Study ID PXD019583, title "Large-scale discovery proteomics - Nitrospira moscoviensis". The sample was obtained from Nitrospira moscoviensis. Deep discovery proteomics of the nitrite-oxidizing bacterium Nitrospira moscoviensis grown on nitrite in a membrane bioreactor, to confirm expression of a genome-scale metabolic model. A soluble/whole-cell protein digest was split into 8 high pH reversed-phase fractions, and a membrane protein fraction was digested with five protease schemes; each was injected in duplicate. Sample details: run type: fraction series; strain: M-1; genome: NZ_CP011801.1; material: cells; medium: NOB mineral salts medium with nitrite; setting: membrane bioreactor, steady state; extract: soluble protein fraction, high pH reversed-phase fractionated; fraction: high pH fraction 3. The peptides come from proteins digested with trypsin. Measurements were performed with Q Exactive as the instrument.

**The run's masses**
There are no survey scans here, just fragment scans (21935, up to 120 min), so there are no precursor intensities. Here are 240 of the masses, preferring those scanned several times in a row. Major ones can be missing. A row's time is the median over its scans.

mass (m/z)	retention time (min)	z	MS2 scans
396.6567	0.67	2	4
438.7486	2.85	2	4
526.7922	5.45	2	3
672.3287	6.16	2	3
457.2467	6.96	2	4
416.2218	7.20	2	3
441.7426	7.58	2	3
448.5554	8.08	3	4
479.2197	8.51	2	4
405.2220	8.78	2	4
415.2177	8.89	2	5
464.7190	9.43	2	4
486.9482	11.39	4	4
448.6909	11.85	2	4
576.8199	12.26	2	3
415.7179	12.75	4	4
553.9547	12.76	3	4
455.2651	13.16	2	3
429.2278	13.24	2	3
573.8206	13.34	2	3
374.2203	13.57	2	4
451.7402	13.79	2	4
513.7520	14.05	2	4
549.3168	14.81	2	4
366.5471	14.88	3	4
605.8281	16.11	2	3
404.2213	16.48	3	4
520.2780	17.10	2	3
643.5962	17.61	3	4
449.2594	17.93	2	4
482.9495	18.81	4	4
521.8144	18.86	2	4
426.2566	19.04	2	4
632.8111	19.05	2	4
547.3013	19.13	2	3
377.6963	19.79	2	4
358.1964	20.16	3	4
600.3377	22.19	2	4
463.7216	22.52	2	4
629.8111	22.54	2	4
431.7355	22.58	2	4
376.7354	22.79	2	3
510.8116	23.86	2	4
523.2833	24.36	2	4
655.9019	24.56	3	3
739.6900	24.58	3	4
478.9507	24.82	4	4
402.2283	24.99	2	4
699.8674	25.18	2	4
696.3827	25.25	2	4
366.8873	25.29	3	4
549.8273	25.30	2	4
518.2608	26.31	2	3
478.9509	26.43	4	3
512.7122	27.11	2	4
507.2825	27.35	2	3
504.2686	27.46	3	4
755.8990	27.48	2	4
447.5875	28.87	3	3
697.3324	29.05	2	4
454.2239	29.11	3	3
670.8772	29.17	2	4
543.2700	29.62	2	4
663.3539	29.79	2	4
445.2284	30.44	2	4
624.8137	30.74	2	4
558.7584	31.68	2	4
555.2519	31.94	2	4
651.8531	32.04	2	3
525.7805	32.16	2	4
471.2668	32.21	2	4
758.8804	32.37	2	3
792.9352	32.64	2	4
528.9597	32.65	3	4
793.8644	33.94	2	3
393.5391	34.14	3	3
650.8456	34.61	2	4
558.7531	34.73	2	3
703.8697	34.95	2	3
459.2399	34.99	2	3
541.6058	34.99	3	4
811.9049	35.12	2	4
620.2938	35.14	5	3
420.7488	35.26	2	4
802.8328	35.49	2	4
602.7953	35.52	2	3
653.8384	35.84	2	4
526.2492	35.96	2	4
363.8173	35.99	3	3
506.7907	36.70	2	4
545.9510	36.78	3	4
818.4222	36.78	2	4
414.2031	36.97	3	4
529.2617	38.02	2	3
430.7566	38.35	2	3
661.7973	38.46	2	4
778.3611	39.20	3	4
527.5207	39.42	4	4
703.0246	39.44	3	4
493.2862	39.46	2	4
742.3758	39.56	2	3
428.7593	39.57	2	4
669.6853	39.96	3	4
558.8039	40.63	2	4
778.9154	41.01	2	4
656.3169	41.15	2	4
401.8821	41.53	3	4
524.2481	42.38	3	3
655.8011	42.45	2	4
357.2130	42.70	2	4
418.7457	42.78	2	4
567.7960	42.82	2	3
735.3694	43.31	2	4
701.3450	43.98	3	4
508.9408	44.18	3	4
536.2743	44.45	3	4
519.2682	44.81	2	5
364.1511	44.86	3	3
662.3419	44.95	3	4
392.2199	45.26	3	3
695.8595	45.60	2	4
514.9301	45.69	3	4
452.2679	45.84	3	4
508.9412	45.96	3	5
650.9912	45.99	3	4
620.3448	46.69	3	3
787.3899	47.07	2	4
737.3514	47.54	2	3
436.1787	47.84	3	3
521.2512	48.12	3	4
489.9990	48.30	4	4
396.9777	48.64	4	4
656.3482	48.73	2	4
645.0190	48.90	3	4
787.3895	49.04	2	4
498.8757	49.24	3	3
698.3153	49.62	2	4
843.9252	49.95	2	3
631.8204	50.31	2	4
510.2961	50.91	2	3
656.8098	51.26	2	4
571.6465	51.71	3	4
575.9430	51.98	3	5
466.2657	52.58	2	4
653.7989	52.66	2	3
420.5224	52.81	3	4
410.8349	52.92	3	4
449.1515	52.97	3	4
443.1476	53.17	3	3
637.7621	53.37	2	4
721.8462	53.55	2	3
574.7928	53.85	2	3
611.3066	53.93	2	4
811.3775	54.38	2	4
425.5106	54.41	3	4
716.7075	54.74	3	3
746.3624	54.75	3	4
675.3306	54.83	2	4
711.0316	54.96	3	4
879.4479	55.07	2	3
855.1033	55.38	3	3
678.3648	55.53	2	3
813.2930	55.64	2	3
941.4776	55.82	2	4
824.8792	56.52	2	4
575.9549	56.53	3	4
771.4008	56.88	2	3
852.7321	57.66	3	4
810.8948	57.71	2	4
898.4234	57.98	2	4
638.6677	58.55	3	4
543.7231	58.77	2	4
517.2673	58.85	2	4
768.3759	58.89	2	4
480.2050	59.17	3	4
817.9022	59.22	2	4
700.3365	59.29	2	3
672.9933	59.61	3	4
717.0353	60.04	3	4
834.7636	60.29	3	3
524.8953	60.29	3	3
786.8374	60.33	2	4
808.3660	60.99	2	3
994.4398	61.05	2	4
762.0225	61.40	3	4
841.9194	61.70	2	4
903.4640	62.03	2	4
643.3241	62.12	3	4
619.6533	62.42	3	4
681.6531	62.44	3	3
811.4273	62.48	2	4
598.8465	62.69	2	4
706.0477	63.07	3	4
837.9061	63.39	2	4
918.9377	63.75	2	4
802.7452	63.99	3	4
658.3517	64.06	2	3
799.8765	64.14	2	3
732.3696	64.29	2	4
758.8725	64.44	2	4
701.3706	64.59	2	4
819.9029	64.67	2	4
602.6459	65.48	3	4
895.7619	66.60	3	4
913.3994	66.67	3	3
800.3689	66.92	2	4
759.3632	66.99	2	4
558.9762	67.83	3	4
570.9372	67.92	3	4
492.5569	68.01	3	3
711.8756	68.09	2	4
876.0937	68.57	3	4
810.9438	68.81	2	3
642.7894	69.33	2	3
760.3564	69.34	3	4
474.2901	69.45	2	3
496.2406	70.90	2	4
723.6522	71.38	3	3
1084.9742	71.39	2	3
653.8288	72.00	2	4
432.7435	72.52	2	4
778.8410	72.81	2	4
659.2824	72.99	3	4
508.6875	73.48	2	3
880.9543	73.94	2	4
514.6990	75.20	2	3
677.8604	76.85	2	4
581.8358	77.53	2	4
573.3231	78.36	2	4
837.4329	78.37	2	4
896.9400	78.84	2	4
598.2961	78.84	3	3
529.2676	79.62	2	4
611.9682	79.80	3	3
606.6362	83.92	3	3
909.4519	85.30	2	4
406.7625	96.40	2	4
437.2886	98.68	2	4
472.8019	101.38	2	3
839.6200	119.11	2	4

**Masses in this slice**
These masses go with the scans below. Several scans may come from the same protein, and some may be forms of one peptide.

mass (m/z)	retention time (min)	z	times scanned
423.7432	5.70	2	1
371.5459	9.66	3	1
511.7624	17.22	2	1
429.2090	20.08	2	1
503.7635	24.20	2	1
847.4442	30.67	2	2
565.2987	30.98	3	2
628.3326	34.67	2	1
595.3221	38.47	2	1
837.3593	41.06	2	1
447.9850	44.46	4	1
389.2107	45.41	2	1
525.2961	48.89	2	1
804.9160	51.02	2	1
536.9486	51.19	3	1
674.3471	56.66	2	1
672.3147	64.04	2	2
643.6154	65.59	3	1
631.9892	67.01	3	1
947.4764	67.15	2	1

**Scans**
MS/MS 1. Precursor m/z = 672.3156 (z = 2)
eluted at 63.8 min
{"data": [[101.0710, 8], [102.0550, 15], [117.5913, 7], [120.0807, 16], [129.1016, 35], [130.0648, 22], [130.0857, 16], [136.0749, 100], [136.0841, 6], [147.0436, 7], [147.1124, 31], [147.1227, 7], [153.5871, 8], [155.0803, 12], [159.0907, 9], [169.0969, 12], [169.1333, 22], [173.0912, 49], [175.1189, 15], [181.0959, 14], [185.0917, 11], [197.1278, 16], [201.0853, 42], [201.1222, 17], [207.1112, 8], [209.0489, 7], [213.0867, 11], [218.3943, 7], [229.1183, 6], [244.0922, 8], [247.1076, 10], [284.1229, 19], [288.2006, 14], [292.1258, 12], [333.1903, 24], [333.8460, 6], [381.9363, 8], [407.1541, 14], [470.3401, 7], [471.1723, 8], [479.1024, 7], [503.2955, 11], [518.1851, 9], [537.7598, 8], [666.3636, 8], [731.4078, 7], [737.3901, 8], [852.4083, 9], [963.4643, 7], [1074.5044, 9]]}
Assignments: 147.1124 y1+ +K; 333.1903 y2+ +W; 503.2955 y4+ +GL; 666.3636 y5+ +Y; 737.3901 y6+ +A; 852.4083 y7+ +D; 201.0853 b2+ +AE; 129.1016 y1-H2O+; 130.0857 y1-NH3+; 963.4643 y8-NH3+; 173.0912 a2+; 244.0922 int QD; 292.1258 int YQ; 407.1541 int YQD; 101.0710 imm. Q; 102.0550 imm. E; 136.0749 imm. Y; 159.0907 imm. W
Best match: AEYQDAYGLWK 99%
Protein: DNA repair protein RecN (recN, A0A0K2GA97)

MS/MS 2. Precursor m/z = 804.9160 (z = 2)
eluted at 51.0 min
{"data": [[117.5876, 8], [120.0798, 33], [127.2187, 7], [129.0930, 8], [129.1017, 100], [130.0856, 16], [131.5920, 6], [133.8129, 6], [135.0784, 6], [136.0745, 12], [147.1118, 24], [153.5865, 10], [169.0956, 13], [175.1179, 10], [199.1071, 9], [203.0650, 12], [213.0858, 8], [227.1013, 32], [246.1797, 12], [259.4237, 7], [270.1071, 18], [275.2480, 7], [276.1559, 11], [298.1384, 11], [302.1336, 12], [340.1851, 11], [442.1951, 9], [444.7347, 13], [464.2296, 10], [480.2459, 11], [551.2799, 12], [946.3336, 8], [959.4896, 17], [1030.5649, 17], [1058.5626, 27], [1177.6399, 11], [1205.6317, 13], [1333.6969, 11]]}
Assignments: 147.1118 y1+ +K; 276.1559 y2+ +E; 551.2799 y4+ +FQ; 464.2296 b4+; 444.7347 b8++; 959.4896 b9+ +A; 480.2459 b9++; 1058.5626 b10+ +V; 1205.6317 b11+ +F; 1333.6969 b12+ +Q; 129.1017 y1-H2O+; 130.0856 y1-NH3+; 1030.5649 y9-H2O+; 1177.6399 a11+; 120.0798 imm. F; 136.0745 imm. Y
Best match: SYGRPVVEAVFQEK 99%
Protein: Molybdopterin molybdenumtransferase (moeA, A0A0K2GGH8)

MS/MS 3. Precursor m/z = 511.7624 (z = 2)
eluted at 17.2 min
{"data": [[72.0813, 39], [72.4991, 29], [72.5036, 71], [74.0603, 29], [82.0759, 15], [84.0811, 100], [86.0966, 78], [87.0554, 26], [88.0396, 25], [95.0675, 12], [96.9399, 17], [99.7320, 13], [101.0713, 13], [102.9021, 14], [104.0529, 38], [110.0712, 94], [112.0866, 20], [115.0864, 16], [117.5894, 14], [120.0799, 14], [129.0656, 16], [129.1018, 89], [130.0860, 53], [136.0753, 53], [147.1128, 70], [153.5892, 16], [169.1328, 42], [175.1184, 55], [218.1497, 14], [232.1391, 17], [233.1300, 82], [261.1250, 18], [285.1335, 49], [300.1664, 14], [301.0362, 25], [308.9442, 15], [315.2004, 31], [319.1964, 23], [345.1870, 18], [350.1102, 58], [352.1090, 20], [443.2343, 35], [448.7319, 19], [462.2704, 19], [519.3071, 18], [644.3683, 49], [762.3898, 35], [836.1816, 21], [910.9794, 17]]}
Assignments: 147.1128 y1+ +K; 218.1497 y2+ +A; 319.1964 y3+ +T; 519.3071 y5+ +TV; 762.3898 y8+ +GGE; 261.1250 b2+ +M[Oxidation]L; 129.1018 y1-H2O+; 130.0860 y1-NH3+; 233.1300 a2+; 72.0813 imm. V; 74.0603 imm. T; 84.0811 imm. K-NH3; 86.0966 imm. L/I; 104.0529 imm. M
Best match: M[Oxidation]LGGETVTAK 99%
Protein: DNA repair protein RecN (recN, A0A0K2GA97)

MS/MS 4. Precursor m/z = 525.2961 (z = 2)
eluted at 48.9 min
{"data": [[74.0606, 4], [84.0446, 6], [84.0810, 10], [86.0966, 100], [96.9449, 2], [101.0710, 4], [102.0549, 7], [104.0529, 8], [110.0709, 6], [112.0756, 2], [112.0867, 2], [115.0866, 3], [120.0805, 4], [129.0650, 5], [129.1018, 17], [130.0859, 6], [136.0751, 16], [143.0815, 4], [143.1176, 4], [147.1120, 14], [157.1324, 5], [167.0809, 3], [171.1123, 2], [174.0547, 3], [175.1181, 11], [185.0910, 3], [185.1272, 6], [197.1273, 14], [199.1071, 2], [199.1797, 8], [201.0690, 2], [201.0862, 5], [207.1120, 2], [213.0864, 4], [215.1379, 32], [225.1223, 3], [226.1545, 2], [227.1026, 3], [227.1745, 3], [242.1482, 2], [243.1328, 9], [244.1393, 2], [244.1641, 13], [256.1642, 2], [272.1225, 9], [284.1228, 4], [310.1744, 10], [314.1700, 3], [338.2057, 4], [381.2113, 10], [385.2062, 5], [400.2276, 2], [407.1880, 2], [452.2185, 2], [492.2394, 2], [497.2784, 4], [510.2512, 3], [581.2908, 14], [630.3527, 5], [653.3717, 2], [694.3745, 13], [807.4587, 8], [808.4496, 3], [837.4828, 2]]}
Assignments: 147.1120 y1+ +K; 310.1744 y2+ +Y; 381.2113 y3+ +A; 510.2512 y4+ +E; 581.2908 y5+ +A; 694.3745 y6+ +L; 807.4587 y7+ +I; 243.1328 b2+ +EI; 129.1018 y1-H2O+; 130.0859 y1-NH3+; 492.2394 y4-H2O+; 225.1223 b2-H2O+; 338.2057 b3-H2O+; 102.0549 a1+; 215.1379 a2+; 157.1324 int LA-CO; 185.1272 int LA; 199.1797 int II-CO; 201.0862 int AE; 227.1745 int II; 272.1225 int AEA; 314.1700 int LAE; 385.2062 int LAEA; 84.0446 imm. E-H2O; 84.0810 imm. K-NH3; 86.0966 imm. L/I; 136.0751 imm. Y
Best match: EIILAEAYK 99%
Protein: Protein HflC (hflC, A0A0K2GHW4)

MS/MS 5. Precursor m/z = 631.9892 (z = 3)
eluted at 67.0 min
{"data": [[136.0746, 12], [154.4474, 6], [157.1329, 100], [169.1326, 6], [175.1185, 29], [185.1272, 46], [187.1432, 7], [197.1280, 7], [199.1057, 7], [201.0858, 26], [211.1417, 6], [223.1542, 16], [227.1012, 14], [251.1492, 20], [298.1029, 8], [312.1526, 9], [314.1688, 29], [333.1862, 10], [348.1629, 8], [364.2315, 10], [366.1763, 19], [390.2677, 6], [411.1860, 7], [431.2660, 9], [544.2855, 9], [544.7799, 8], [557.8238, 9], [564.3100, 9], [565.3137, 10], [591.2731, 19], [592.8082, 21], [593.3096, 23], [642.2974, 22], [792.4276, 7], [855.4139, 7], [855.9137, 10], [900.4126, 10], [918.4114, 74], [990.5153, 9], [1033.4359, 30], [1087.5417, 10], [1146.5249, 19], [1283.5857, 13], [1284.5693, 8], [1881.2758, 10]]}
Assignments: 175.1185 y1+ +R; 333.1862 y3+ +TG; 591.2731 y5+ +EE; 411.1860 y7++ +TE; 918.4114 y8+ +P; 1033.4359 y9+ +D; 1146.5249 y10+ +I; 1283.5857 y11+ +H; 642.2974 y11++; 855.4139 y15++; 185.1272 b2+ +AL; 431.2660 b8++; 900.4126 y8-H2O+; 157.1329 a2+; 199.1057 int PT; 201.0858 int AE; 223.1542 int IH-CO; 251.1492 int IH; 314.1688 int LAE; 364.2315 int LIH; 366.1763 int HID; 855.9137 y15++ isotope
Best match: ALAELIHIDPTEEETGR 99%
Protein: DNA repair protein RecN (recN, A0A0K2GA97)

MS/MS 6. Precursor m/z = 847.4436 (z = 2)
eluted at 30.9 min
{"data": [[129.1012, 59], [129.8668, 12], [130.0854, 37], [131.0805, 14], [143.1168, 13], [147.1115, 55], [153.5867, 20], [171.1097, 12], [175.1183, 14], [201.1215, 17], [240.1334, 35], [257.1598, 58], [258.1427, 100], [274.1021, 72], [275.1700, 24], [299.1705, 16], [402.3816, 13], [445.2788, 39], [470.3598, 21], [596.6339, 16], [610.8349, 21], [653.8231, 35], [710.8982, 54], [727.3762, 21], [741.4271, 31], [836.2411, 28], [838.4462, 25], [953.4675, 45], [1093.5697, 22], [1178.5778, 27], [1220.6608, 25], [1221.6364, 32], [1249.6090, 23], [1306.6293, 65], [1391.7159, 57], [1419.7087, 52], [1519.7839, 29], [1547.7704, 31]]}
Assignments: 147.1115 y1+ +K; 275.1700 y2+ +Q; 445.2788 y4+ +GL; 741.4271 y8+; 1220.6608 y12+; 610.8349 y12++; 710.8982 y14++ +LS; 274.1021 b3+ +SAD; 727.3762 b7+; 953.4675 b9+ +PE; 1178.5778 b12+ +PAG; 1249.6090 b13+ +A; 1306.6293 b14+ +G; 653.8231 b14++; 1419.7087 b15+ +L; 1547.7704 b16+ +Q; 129.1012 y1-H2O+; 130.0854 y1-NH3+; 257.1598 y2-H2O+; 258.1427 y2-NH3+; 131.0805 a2+; 1391.7159 a15+; 1519.7839 a16+; 838.4462 p-H2O++; 201.1215 int LS; 299.1705 int GLQ
Best match: SADLSPRPEPAGAGLQK 99%
Protein: Uncharacterized protein (NITMOv2_4308, A0A0K2GII8)

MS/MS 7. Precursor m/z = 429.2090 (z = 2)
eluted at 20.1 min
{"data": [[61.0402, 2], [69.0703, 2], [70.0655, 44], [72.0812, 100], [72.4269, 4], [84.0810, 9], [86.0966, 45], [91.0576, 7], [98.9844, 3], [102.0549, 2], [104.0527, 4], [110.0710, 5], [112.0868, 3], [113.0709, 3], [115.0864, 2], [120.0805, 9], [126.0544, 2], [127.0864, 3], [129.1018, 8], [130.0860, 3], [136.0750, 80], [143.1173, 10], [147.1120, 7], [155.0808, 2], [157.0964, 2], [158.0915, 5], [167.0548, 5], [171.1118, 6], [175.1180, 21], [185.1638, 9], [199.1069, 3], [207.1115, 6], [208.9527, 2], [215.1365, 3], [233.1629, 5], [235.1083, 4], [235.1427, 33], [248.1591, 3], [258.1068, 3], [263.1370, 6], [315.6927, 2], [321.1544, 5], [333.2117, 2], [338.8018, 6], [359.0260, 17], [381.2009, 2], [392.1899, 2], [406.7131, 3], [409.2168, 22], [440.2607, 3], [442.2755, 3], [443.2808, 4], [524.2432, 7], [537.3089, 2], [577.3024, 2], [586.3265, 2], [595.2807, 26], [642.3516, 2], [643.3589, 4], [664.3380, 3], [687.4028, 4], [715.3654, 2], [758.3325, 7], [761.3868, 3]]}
Assignments: 175.1180 y1+ +R; 409.2168 y3+ +AY; 524.2432 y4+ +D; 595.2807 y5+ +A; 263.1370 b2+ +VY; 158.0915 y1-NH3+; 321.1544 y2-NH3+; 392.1899 y3-NH3+; 235.1427 a2+; 207.1115 int YA-CO; 235.1083 int YA; 258.1068 int ADA; 72.0812 imm. V; 112.0868 imm. R-NH3; 136.0750 imm. Y
Best match: VYADAYR 99%
Protein: Protein HflC (hflC, A0A0K2GHW4)

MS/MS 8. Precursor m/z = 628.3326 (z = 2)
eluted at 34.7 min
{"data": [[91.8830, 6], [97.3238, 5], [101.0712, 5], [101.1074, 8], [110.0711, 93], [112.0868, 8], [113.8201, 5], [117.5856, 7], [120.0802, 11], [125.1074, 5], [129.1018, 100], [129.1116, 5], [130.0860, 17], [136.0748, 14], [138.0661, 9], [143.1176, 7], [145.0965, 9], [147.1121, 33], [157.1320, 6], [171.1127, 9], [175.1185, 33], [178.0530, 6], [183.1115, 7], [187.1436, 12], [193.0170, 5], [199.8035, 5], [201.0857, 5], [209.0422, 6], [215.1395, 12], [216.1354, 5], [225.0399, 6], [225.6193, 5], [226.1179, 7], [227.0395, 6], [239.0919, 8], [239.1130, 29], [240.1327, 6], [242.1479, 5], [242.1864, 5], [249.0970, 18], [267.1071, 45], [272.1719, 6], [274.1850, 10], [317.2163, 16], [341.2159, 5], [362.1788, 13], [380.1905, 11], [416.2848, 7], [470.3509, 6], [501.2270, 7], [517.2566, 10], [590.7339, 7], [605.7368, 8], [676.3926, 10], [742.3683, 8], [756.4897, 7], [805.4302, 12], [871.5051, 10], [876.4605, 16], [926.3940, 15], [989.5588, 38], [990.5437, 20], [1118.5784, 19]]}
Assignments: 175.1185 y1+ +R; 676.3926 y6+; 805.4302 y7+ +E; 876.4605 y8+ +A; 989.5588 y9+ +L; 267.1071 b2+ +HE; 380.1905 b3+ +L; 249.0970 b2-H2O+; 362.1788 b3-H2O+; 239.1130 a2+; 110.0711 imm. H; 112.0868 imm. R-NH3; 129.1116 imm. R
Best match: HELAEIVSTTR 99%
Protein: Protein HflC (hflC, A0A0K2GHW4)

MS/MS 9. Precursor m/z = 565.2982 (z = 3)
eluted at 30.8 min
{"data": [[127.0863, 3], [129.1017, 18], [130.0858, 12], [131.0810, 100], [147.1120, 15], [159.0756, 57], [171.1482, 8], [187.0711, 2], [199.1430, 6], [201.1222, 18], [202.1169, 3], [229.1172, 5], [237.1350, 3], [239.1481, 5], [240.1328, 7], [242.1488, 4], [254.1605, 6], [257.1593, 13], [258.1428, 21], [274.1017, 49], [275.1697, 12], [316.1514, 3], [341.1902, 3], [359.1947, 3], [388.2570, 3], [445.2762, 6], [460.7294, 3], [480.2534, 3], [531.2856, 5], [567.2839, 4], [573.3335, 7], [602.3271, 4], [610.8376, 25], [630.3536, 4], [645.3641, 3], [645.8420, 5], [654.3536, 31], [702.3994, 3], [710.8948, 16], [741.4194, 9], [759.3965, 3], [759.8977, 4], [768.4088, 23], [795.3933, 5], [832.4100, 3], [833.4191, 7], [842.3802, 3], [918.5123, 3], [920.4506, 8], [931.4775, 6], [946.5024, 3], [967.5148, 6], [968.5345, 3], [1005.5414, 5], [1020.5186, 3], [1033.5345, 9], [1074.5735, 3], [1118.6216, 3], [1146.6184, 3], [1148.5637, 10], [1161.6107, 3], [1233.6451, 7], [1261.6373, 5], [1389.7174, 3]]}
Same neutral mass as scan 6, at another charge and at about the same time. Recurring here: scan 6's b3+, y1+, y2+, y4+, y8+, y12++ and y14++.
Assignments: 147.1120 y1+ +K; 275.1697 y2+ +Q; 388.2570 y3+ +L; 445.2762 y4+ +G; 573.3335 y6+ +GA; 741.4194 y8+ +PA; 967.5148 y10+ +PE; 610.8376 y12++ +PR; 654.3536 y13++ +S; 710.8948 y14++ +L; 768.4088 y15++ +D; 159.0756 b2+ +SA; 274.1017 b3+ +D; 129.1017 y1-H2O+; 130.0858 y1-NH3+; 257.1593 y2-H2O+; 258.1428 y2-NH3+; 602.3271 y12-NH3++; 645.8420 y13-NH3++; 759.3965 y15-H2O++; 759.8977 y15-NH3++; 131.0810 a2+; 187.0711 int AD; 201.1222 int LS; 229.1172 int DL; 242.1488 int LQ; 254.1605 int PR; 316.1514 int DLS; 341.1902 int SPR; 480.2534 int PRPE
Best match: SADLSPRPEPAGAGLQK 99%
Protein: Uncharacterized protein (NITMOv2_4308, A0A0K2GII8)

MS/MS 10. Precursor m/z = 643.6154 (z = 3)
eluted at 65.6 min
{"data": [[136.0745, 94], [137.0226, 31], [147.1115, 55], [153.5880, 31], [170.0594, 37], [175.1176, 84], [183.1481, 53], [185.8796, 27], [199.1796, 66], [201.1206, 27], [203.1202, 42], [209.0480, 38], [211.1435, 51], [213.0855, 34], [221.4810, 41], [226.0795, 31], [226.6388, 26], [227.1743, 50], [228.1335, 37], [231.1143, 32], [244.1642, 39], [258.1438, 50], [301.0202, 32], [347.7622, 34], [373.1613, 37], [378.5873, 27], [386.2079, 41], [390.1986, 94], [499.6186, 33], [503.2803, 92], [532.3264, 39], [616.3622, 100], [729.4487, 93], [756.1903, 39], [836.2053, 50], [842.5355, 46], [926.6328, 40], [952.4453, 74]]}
Assignments: nothing assigned
Best match: unidentified

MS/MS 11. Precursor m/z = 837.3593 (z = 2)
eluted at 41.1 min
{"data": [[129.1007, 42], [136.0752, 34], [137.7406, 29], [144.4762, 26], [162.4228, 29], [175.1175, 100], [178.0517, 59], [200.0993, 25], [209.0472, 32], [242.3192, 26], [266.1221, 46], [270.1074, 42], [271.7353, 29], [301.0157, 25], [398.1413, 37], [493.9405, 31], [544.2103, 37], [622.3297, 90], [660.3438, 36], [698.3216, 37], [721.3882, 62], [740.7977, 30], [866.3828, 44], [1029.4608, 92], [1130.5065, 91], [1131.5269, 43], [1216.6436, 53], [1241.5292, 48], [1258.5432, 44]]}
Assignments: nothing assigned
Best match: none found

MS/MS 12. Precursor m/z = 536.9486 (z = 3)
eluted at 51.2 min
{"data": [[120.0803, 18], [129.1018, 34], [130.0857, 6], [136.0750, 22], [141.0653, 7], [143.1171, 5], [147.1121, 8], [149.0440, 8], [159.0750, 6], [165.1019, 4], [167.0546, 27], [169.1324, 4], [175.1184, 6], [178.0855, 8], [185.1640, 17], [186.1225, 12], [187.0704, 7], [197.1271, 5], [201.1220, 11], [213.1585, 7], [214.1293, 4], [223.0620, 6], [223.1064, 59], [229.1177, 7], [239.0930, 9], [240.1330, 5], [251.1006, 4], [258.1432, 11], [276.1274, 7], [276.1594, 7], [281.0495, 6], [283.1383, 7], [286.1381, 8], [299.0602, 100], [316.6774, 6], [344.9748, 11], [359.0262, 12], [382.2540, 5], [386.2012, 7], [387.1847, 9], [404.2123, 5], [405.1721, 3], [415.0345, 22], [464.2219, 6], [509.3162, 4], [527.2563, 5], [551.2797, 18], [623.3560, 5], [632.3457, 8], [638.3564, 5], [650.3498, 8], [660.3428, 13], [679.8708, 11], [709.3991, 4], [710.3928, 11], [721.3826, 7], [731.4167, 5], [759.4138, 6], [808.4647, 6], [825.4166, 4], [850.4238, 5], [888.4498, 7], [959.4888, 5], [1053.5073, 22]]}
The same neutral mass as scan 2, at another charge and at about the same time. Shared peaks include that scan's b4+, b9+, y1+ and y4+.
Assignments: 147.1121 y1+ +K; 404.2123 y3+ +QE; 551.2797 y4+ +F; 650.3498 y5+ +V; 721.3826 y6+ +A; 850.4238 y7+ +E; 679.8708 y12++; 251.1006 b2+ +SY; 464.2219 b4+ +GR; 660.3428 b6+ +PV; 759.4138 b7+ +V; 888.4498 b8+ +E; 959.4888 b9+ +A; 129.1018 y1-H2O+; 130.0857 y1-NH3+; 258.1432 y2-H2O+; 386.2012 y3-H2O+; 387.1847 y3-NH3+; 223.1064 a2+; 632.3457 a6+; 731.4167 a7+; 405.1721 int FQE; 120.0803 imm. F; 136.0750 imm. Y
Best match: SYGRPVVEAVFQEK 99%
Protein: Molybdopterin molybdenumtransferase (moeA, A0A0K2GGH8)
Apparently also in the isolation window: ADVIVEYDGKPMDSPTHLR (4+), giving 175.1184 y1+; 187.0704 b2+; 286.1381 b3+; 623.3560 y5+; 710.3928 y6+; 825.4166 y7+; 1053.5073 y9+

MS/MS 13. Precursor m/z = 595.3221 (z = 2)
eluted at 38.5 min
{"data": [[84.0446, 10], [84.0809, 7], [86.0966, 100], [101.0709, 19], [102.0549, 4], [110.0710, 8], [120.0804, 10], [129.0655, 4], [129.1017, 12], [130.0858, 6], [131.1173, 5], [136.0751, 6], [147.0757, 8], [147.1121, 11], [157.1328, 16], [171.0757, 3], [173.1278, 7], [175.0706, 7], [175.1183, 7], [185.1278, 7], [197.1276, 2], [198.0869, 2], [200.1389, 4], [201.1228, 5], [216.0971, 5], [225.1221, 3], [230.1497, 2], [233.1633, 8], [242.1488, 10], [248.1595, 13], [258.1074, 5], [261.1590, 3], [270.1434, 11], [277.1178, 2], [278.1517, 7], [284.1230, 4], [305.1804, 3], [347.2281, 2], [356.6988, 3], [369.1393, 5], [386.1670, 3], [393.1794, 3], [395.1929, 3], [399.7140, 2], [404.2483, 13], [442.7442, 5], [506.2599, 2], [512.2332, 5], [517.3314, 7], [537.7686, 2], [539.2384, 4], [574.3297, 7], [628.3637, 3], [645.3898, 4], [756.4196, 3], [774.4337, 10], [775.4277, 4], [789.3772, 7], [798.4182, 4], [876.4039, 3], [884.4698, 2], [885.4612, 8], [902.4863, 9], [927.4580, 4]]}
Assignments: 147.1121 y1+ +K; 248.1595 y2+ +T; 347.2281 y3+ +V; 404.2483 y4+ +G; 517.3314 y5+ +L; 645.3898 y6+ +Q; 774.4337 y7+ +E; 902.4863 y8+ +Q; 175.0706 b2+ +SS; 129.1017 y1-H2O+; 130.0858 y1-NH3+; 230.1497 y2-H2O+; 628.3637 y6-NH3+; 756.4196 y7-H2O+; 885.4612 y8-NH3+; 442.7442 y8-H2O++; 270.1434 b3-H2O+; 147.0757 a2+; 173.1278 int SI-CO; 201.1228 int SI; 242.1488 int IQ; 258.1074 int QE; 386.1670 int QEQ; 84.0446 imm. E-H2O; 84.0809 imm. K-NH3; 86.0966 imm. L/I; 101.0709 imm. Q; 102.0549 imm. E
Best match: SSIQEQLGVTK 99%
Protein: UDP-N-acetylglucosamine 2-epimerase-like protein (NITMOv2_3399, A0A0K2GFR0)

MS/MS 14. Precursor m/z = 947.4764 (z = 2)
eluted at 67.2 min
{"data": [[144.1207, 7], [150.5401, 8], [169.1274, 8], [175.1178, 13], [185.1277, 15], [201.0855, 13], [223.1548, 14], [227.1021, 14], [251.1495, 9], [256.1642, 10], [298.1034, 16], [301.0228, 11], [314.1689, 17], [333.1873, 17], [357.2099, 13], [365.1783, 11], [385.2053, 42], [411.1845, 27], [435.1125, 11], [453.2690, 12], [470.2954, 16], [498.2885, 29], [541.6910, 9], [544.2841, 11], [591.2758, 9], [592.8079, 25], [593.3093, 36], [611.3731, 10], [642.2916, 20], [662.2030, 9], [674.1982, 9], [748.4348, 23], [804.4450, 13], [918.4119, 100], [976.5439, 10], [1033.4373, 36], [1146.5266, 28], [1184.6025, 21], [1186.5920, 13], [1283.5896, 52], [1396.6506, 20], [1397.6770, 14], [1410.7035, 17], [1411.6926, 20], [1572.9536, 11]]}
Same neutral mass as scan 5, at another charge and at about the same time. Recurring here: scan 5's y1+, y3+, y5+, y8+, y9+, y10+, y11+ and y11++.
Assignments: 175.1178 y1+ +R; 333.1873 y3+ +TG; 591.2758 y5+ +EE; 918.4119 y8+ +PTE; 1033.4373 y9+ +D; 1146.5266 y10+ +I; 1283.5896 y11+ +H; 642.2916 y11++; 1396.6506 y12+ +I; 185.1277 b2+ +AL; 256.1642 b3+ +A; 385.2053 b4+ +E; 498.2885 b5+ +L; 611.3731 b6+ +I; 748.4348 b7+ +H; 976.5439 b9+ +ID; 357.2099 a4+; 470.2954 a5+; 201.0855 int AE; 223.1548 int IH-CO; 251.1495 int IH; 314.1689 int LAE
Best match: ALAELIHIDPTEEETGR 99%
Protein: DNA repair protein RecN (recN, A0A0K2GA97)

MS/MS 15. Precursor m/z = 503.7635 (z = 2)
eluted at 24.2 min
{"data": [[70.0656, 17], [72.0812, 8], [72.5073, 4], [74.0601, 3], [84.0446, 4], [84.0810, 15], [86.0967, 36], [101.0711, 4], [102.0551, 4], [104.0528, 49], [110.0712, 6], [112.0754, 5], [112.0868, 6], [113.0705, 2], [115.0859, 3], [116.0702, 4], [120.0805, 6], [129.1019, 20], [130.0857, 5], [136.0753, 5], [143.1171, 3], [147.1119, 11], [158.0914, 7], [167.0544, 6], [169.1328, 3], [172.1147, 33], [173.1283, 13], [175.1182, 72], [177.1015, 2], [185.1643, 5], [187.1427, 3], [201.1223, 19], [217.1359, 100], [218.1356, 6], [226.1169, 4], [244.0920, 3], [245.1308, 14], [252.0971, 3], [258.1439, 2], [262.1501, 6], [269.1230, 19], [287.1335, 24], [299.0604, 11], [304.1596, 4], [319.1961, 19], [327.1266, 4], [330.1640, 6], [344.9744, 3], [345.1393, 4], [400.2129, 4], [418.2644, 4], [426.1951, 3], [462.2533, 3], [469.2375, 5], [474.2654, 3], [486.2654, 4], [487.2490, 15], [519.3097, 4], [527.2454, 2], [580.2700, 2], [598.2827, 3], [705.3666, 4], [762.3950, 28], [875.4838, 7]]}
Relative to scan 3, this peptide measures about 16.00 Da lighter. The peaks in common include scan 3's y1+, y3+, y5+ and y8+. Moved by the same mass: that scan's b2+ to 245.1308.
Assignments: 147.1119 y1+ +K; 319.1961 y3+ +TA; 418.2644 y4+ +V; 519.3097 y5+ +T; 762.3950 y8+ +GGE; 875.4838 y9+ +L; 245.1308 b2+ +ML; 129.1019 y1-H2O+; 130.0857 y1-NH3+; 201.1223 y2-NH3+; 217.1359 a2+; 244.0920 int GGE; 330.1640 int ETV; 345.1393 int GGET; 72.0812 imm. V; 74.0601 imm. T; 84.0446 imm. E-H2O; 84.0810 imm. K-NH3; 86.0967 imm. L/I; 102.0551 imm. E; 104.0528 imm. M
Best match: MLGGETVTAK 99%
Protein: DNA repair protein RecN (recN, A0A0K2GA97)

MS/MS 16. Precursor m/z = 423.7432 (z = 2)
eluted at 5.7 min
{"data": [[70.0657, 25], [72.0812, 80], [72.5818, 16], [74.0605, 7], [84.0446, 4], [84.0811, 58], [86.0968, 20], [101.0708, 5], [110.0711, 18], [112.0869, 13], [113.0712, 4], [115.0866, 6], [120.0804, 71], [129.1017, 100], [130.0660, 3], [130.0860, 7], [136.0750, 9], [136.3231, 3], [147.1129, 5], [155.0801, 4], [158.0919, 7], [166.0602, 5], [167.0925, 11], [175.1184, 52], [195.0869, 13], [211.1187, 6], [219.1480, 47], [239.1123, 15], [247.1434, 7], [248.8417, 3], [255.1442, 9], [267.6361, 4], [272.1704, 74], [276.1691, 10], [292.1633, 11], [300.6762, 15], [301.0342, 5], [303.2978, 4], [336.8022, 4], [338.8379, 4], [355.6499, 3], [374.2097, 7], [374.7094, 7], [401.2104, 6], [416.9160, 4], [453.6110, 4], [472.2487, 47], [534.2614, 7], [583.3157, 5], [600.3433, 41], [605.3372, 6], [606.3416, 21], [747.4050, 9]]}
Assignments: 175.1184 y1+ +R; 272.1704 y2+ +P; 401.2104 y3+ +E; 472.2487 y4+ +A; 600.3433 y5+ +K; 300.6762 y5++; 747.4050 y6+ +F; 374.2097 y6++; 247.1434 b2+ +VF; 158.0919 y1-NH3+; 255.1442 y2-NH3+; 583.3157 y5-NH3+; 292.1633 y5-NH3++; 219.1480 a2+; 276.1691 int FK; 70.0657 imm. P; 72.0812 imm. V; 84.0446 imm. E-H2O; 84.0811 imm. K-NH3; 112.0869 imm. R-NH3; 120.0804 imm. F
Best match: VFKAEPR 99%
Protein: Molybdopterin molybdenumtransferase (moeA, A0A0K2GGH8)

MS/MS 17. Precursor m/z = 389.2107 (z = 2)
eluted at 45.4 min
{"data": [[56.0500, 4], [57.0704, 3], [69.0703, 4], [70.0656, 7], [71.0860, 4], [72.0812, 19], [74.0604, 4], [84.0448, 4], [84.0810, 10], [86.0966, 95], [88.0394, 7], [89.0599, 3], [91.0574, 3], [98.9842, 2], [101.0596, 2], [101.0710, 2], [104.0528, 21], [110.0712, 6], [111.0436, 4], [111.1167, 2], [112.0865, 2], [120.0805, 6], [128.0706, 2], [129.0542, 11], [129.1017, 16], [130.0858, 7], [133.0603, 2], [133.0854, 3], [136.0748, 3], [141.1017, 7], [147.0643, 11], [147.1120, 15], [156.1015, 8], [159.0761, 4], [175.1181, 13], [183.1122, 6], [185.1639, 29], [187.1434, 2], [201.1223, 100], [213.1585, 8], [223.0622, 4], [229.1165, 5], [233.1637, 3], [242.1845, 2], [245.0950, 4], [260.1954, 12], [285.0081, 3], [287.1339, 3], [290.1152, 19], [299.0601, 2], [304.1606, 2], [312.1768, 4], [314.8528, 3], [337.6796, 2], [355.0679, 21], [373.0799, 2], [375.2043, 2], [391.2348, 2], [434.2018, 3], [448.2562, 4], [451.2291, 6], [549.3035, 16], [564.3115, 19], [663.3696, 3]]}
Assignments: 147.1120 y1+ +K; 260.1954 y2+ +L; 391.2348 y3+ +M; 448.2562 y4+ +G; 549.3035 y5+ +T; 229.1165 b2+ +DI; 129.1017 y1-H2O+; 130.0858 y1-NH3+; 242.1845 y2-H2O+; 88.0394 a1+; 201.1223 a2+; 159.0761 int TG; 290.1152 int TGM; 74.0604 imm. T; 84.0810 imm. K-NH3; 86.0966 imm. L/I; 104.0528 imm. M
Best match: DITGMLK 98%
Protein: Nucleotidyltransferase (NITMOv2_2600, A0A0K2GDI5)

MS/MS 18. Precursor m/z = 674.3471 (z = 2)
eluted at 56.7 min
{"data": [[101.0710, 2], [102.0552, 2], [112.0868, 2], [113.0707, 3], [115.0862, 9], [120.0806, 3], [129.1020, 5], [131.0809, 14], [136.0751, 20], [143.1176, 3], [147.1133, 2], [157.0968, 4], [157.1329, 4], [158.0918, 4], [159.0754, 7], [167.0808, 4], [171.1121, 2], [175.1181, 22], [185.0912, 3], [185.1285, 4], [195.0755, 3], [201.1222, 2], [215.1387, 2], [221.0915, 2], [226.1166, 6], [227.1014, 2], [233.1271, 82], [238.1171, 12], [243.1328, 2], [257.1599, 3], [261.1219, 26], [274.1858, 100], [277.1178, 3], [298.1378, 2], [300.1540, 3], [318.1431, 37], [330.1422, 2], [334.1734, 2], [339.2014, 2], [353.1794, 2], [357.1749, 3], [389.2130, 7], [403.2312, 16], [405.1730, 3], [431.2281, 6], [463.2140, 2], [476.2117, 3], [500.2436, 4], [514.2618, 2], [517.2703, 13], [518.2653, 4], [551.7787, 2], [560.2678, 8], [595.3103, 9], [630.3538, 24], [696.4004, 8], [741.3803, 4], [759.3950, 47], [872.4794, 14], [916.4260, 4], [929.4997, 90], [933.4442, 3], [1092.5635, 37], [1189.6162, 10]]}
Assignments: 175.1181 y1+ +R; 274.1858 y2+ +V; 389.2130 y3+ +D; 517.2703 y4+ +Q; 630.3538 y5+ +I; 759.3950 y6+ +E; 872.4794 y7+ +I; 929.4997 y8+ +G; 1092.5635 y9+ +Y; 1189.6162 y10+ +P; 595.3103 y10++; 159.0754 b2+ +AS; 476.2117 b5+ +PYG; 158.0918 y1-NH3+; 257.1599 y2-NH3+; 500.2436 y4-NH3+; 741.3803 y6-H2O+; 238.1171 b3-H2O+; 131.0809 a2+; 143.1176 int GI-CO; 157.0968 int SP-CO; 167.0808 int SP-H2O; 171.1121 int GI; 185.0912 int SP; 215.1387 int IE-CO; 221.0915 int YG; 233.1271 int PY-CO; 243.1328 int IE; 261.1219 int PY; 300.1540 int GIE; 318.1431 int PYG; 334.1734 int YGI; 357.1749 int IQD; 405.1730 int SPYG; 431.2281 int PYGI; 463.2140 int YGIE; 560.2678 int PYGIE; 101.0710 imm. Q; 102.0552 imm. E; 112.0868 imm. R-NH3; 136.0751 imm. Y
Best match: ASPYGIEIQDVR 99%
Protein: Protein HflC (hflC, A0A0K2GHW4)

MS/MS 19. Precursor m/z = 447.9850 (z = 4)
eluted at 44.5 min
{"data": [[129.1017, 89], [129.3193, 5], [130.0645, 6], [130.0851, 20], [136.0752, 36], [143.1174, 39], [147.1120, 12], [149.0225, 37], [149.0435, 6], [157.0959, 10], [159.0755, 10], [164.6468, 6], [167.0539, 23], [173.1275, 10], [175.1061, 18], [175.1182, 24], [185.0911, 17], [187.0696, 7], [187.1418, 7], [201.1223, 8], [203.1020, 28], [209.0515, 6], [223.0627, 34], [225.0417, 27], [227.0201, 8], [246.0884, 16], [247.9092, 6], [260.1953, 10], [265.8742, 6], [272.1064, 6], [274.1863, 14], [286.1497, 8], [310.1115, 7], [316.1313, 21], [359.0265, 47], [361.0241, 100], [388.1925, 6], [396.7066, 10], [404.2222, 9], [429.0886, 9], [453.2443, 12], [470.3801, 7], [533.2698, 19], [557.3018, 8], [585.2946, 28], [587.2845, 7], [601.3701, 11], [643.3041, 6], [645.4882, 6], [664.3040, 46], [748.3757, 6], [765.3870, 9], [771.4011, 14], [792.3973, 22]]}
Assignments: 175.1182 y1+ +R; 404.2222 y3+ +QT; 533.2698 y4+ +E; 664.3040 y5+ +M; 792.3973 y6+ +K; 396.7066 y6++; 453.2443 y7++ +L; 585.2946 b5+; 388.1925 y6-NH3++; 748.3757 b13-H2O++; 143.1174 a2+; 557.3018 a5+
Best match: AVREELDALKMEQTR 99%
Protein: DNA repair protein RecN (recN, A0A0K2GA97)

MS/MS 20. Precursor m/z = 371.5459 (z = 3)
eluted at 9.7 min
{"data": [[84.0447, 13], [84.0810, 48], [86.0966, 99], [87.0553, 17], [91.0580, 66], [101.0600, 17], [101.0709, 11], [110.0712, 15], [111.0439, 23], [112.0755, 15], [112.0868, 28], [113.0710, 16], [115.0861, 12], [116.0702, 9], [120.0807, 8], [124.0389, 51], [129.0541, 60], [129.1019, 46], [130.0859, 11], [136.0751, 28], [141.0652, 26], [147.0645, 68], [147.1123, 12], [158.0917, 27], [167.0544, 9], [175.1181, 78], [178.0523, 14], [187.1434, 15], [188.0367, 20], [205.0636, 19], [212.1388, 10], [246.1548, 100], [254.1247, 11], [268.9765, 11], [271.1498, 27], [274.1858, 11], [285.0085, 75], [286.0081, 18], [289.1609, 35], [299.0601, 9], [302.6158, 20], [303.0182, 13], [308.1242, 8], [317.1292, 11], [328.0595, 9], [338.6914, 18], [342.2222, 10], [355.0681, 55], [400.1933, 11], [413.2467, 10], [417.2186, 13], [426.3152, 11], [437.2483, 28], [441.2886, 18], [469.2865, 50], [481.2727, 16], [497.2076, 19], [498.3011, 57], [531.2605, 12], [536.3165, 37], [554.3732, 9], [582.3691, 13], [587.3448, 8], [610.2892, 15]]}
Assignments: 175.1181 y1+ +R; 289.1609 y3+ +GG; 417.2186 y4+ +Q; 531.2605 y5+ +N; 271.1498 b2+ +NR; 469.2865 b4+ +VV; 582.3691 b5+ +L; 158.0917 y1-NH3+; 400.1933 y4-NH3+; 254.1247 b2-NH3+; 87.0553 a1+; 342.2222 a3+; 441.2886 a4+; 554.3732 a5+; 84.0447 imm. Q-NH3; 86.0966 imm. L/I; 101.0709 imm. Q; 112.0868 imm. R-NH3
Best match: NRVVLNQGGR 99%
Protein: Uncharacterized protein (NITMOv2_4308, A0A0K2GII8)

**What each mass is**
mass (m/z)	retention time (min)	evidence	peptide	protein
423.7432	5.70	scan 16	VFKAEPR	moeA
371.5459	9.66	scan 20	NRVVLNQGGR	Uncharacterized protein (A0A0K2GII8)
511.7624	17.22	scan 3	M[Oxidation]LGGETVTAK	recN
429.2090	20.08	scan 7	VYADAYR	hflC
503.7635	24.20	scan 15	MLGGETVTAK	recN
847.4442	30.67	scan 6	SADLSPRPEPAGAGLQK	Uncharacterized protein (A0A0K2GII8)
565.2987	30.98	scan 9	SADLSPRPEPAGAGLQK	Uncharacterized protein (A0A0K2GII8)
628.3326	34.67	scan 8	HELAEIVSTTR	hflC
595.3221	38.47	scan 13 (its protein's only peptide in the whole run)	SSIQEQLGVTK	UDP-N-acetylglucosamine 2-epimerase-like protein (A0A0K2GFR0) (rests on one peptide)
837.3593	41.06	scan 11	unlabelled	-
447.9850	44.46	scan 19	AVREELDALKMEQTR	recN
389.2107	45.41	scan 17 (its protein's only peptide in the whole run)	DITGMLK	Nucleotidyltransferase (A0A0K2GDI5) (rests on one peptide)
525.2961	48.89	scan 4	EIILAEAYK	hflC
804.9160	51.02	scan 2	SYGRPVVEAVFQEK	moeA
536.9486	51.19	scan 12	SYGRPVVEAVFQEK	moeA
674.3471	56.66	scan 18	ASPYGIEIQDVR	hflC
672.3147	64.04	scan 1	AEYQDAYGLWK	recN
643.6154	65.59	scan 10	unlabelled	-
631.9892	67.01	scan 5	ALAELIHIDPTEEETGR	recN
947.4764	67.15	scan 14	ALAELIHIDPTEEETGR	recN

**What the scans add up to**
- Scans 1, 3, 5, 14, 15 and 19: 4 peptides of DNA repair protein RecN (recN, A0A0K2GA97). These scans cover residues 159-169, 253-269, 379-393 and 536-545 of its 559 residues.
- Scans 2, 12 and 16: 2 peptides of Molybdopterin molybdenumtransferase (moeA, A0A0K2GGH8). These scans cover residues 134-140 and 332-345 of its 432 residues.
- Scans 4, 7, 8 and 18: 4 peptides of Protein HflC (hflC, A0A0K2GHW4). These scans cover residues 131-141, 156-167, 216-224 and 240-246 of its 286 residues.
- Scans 6, 9 and 20: 2 peptides of Uncharacterized protein (NITMOv2_4308, A0A0K2GII8). These scans cover residues 10-26 and 84-93 of its 177 residues.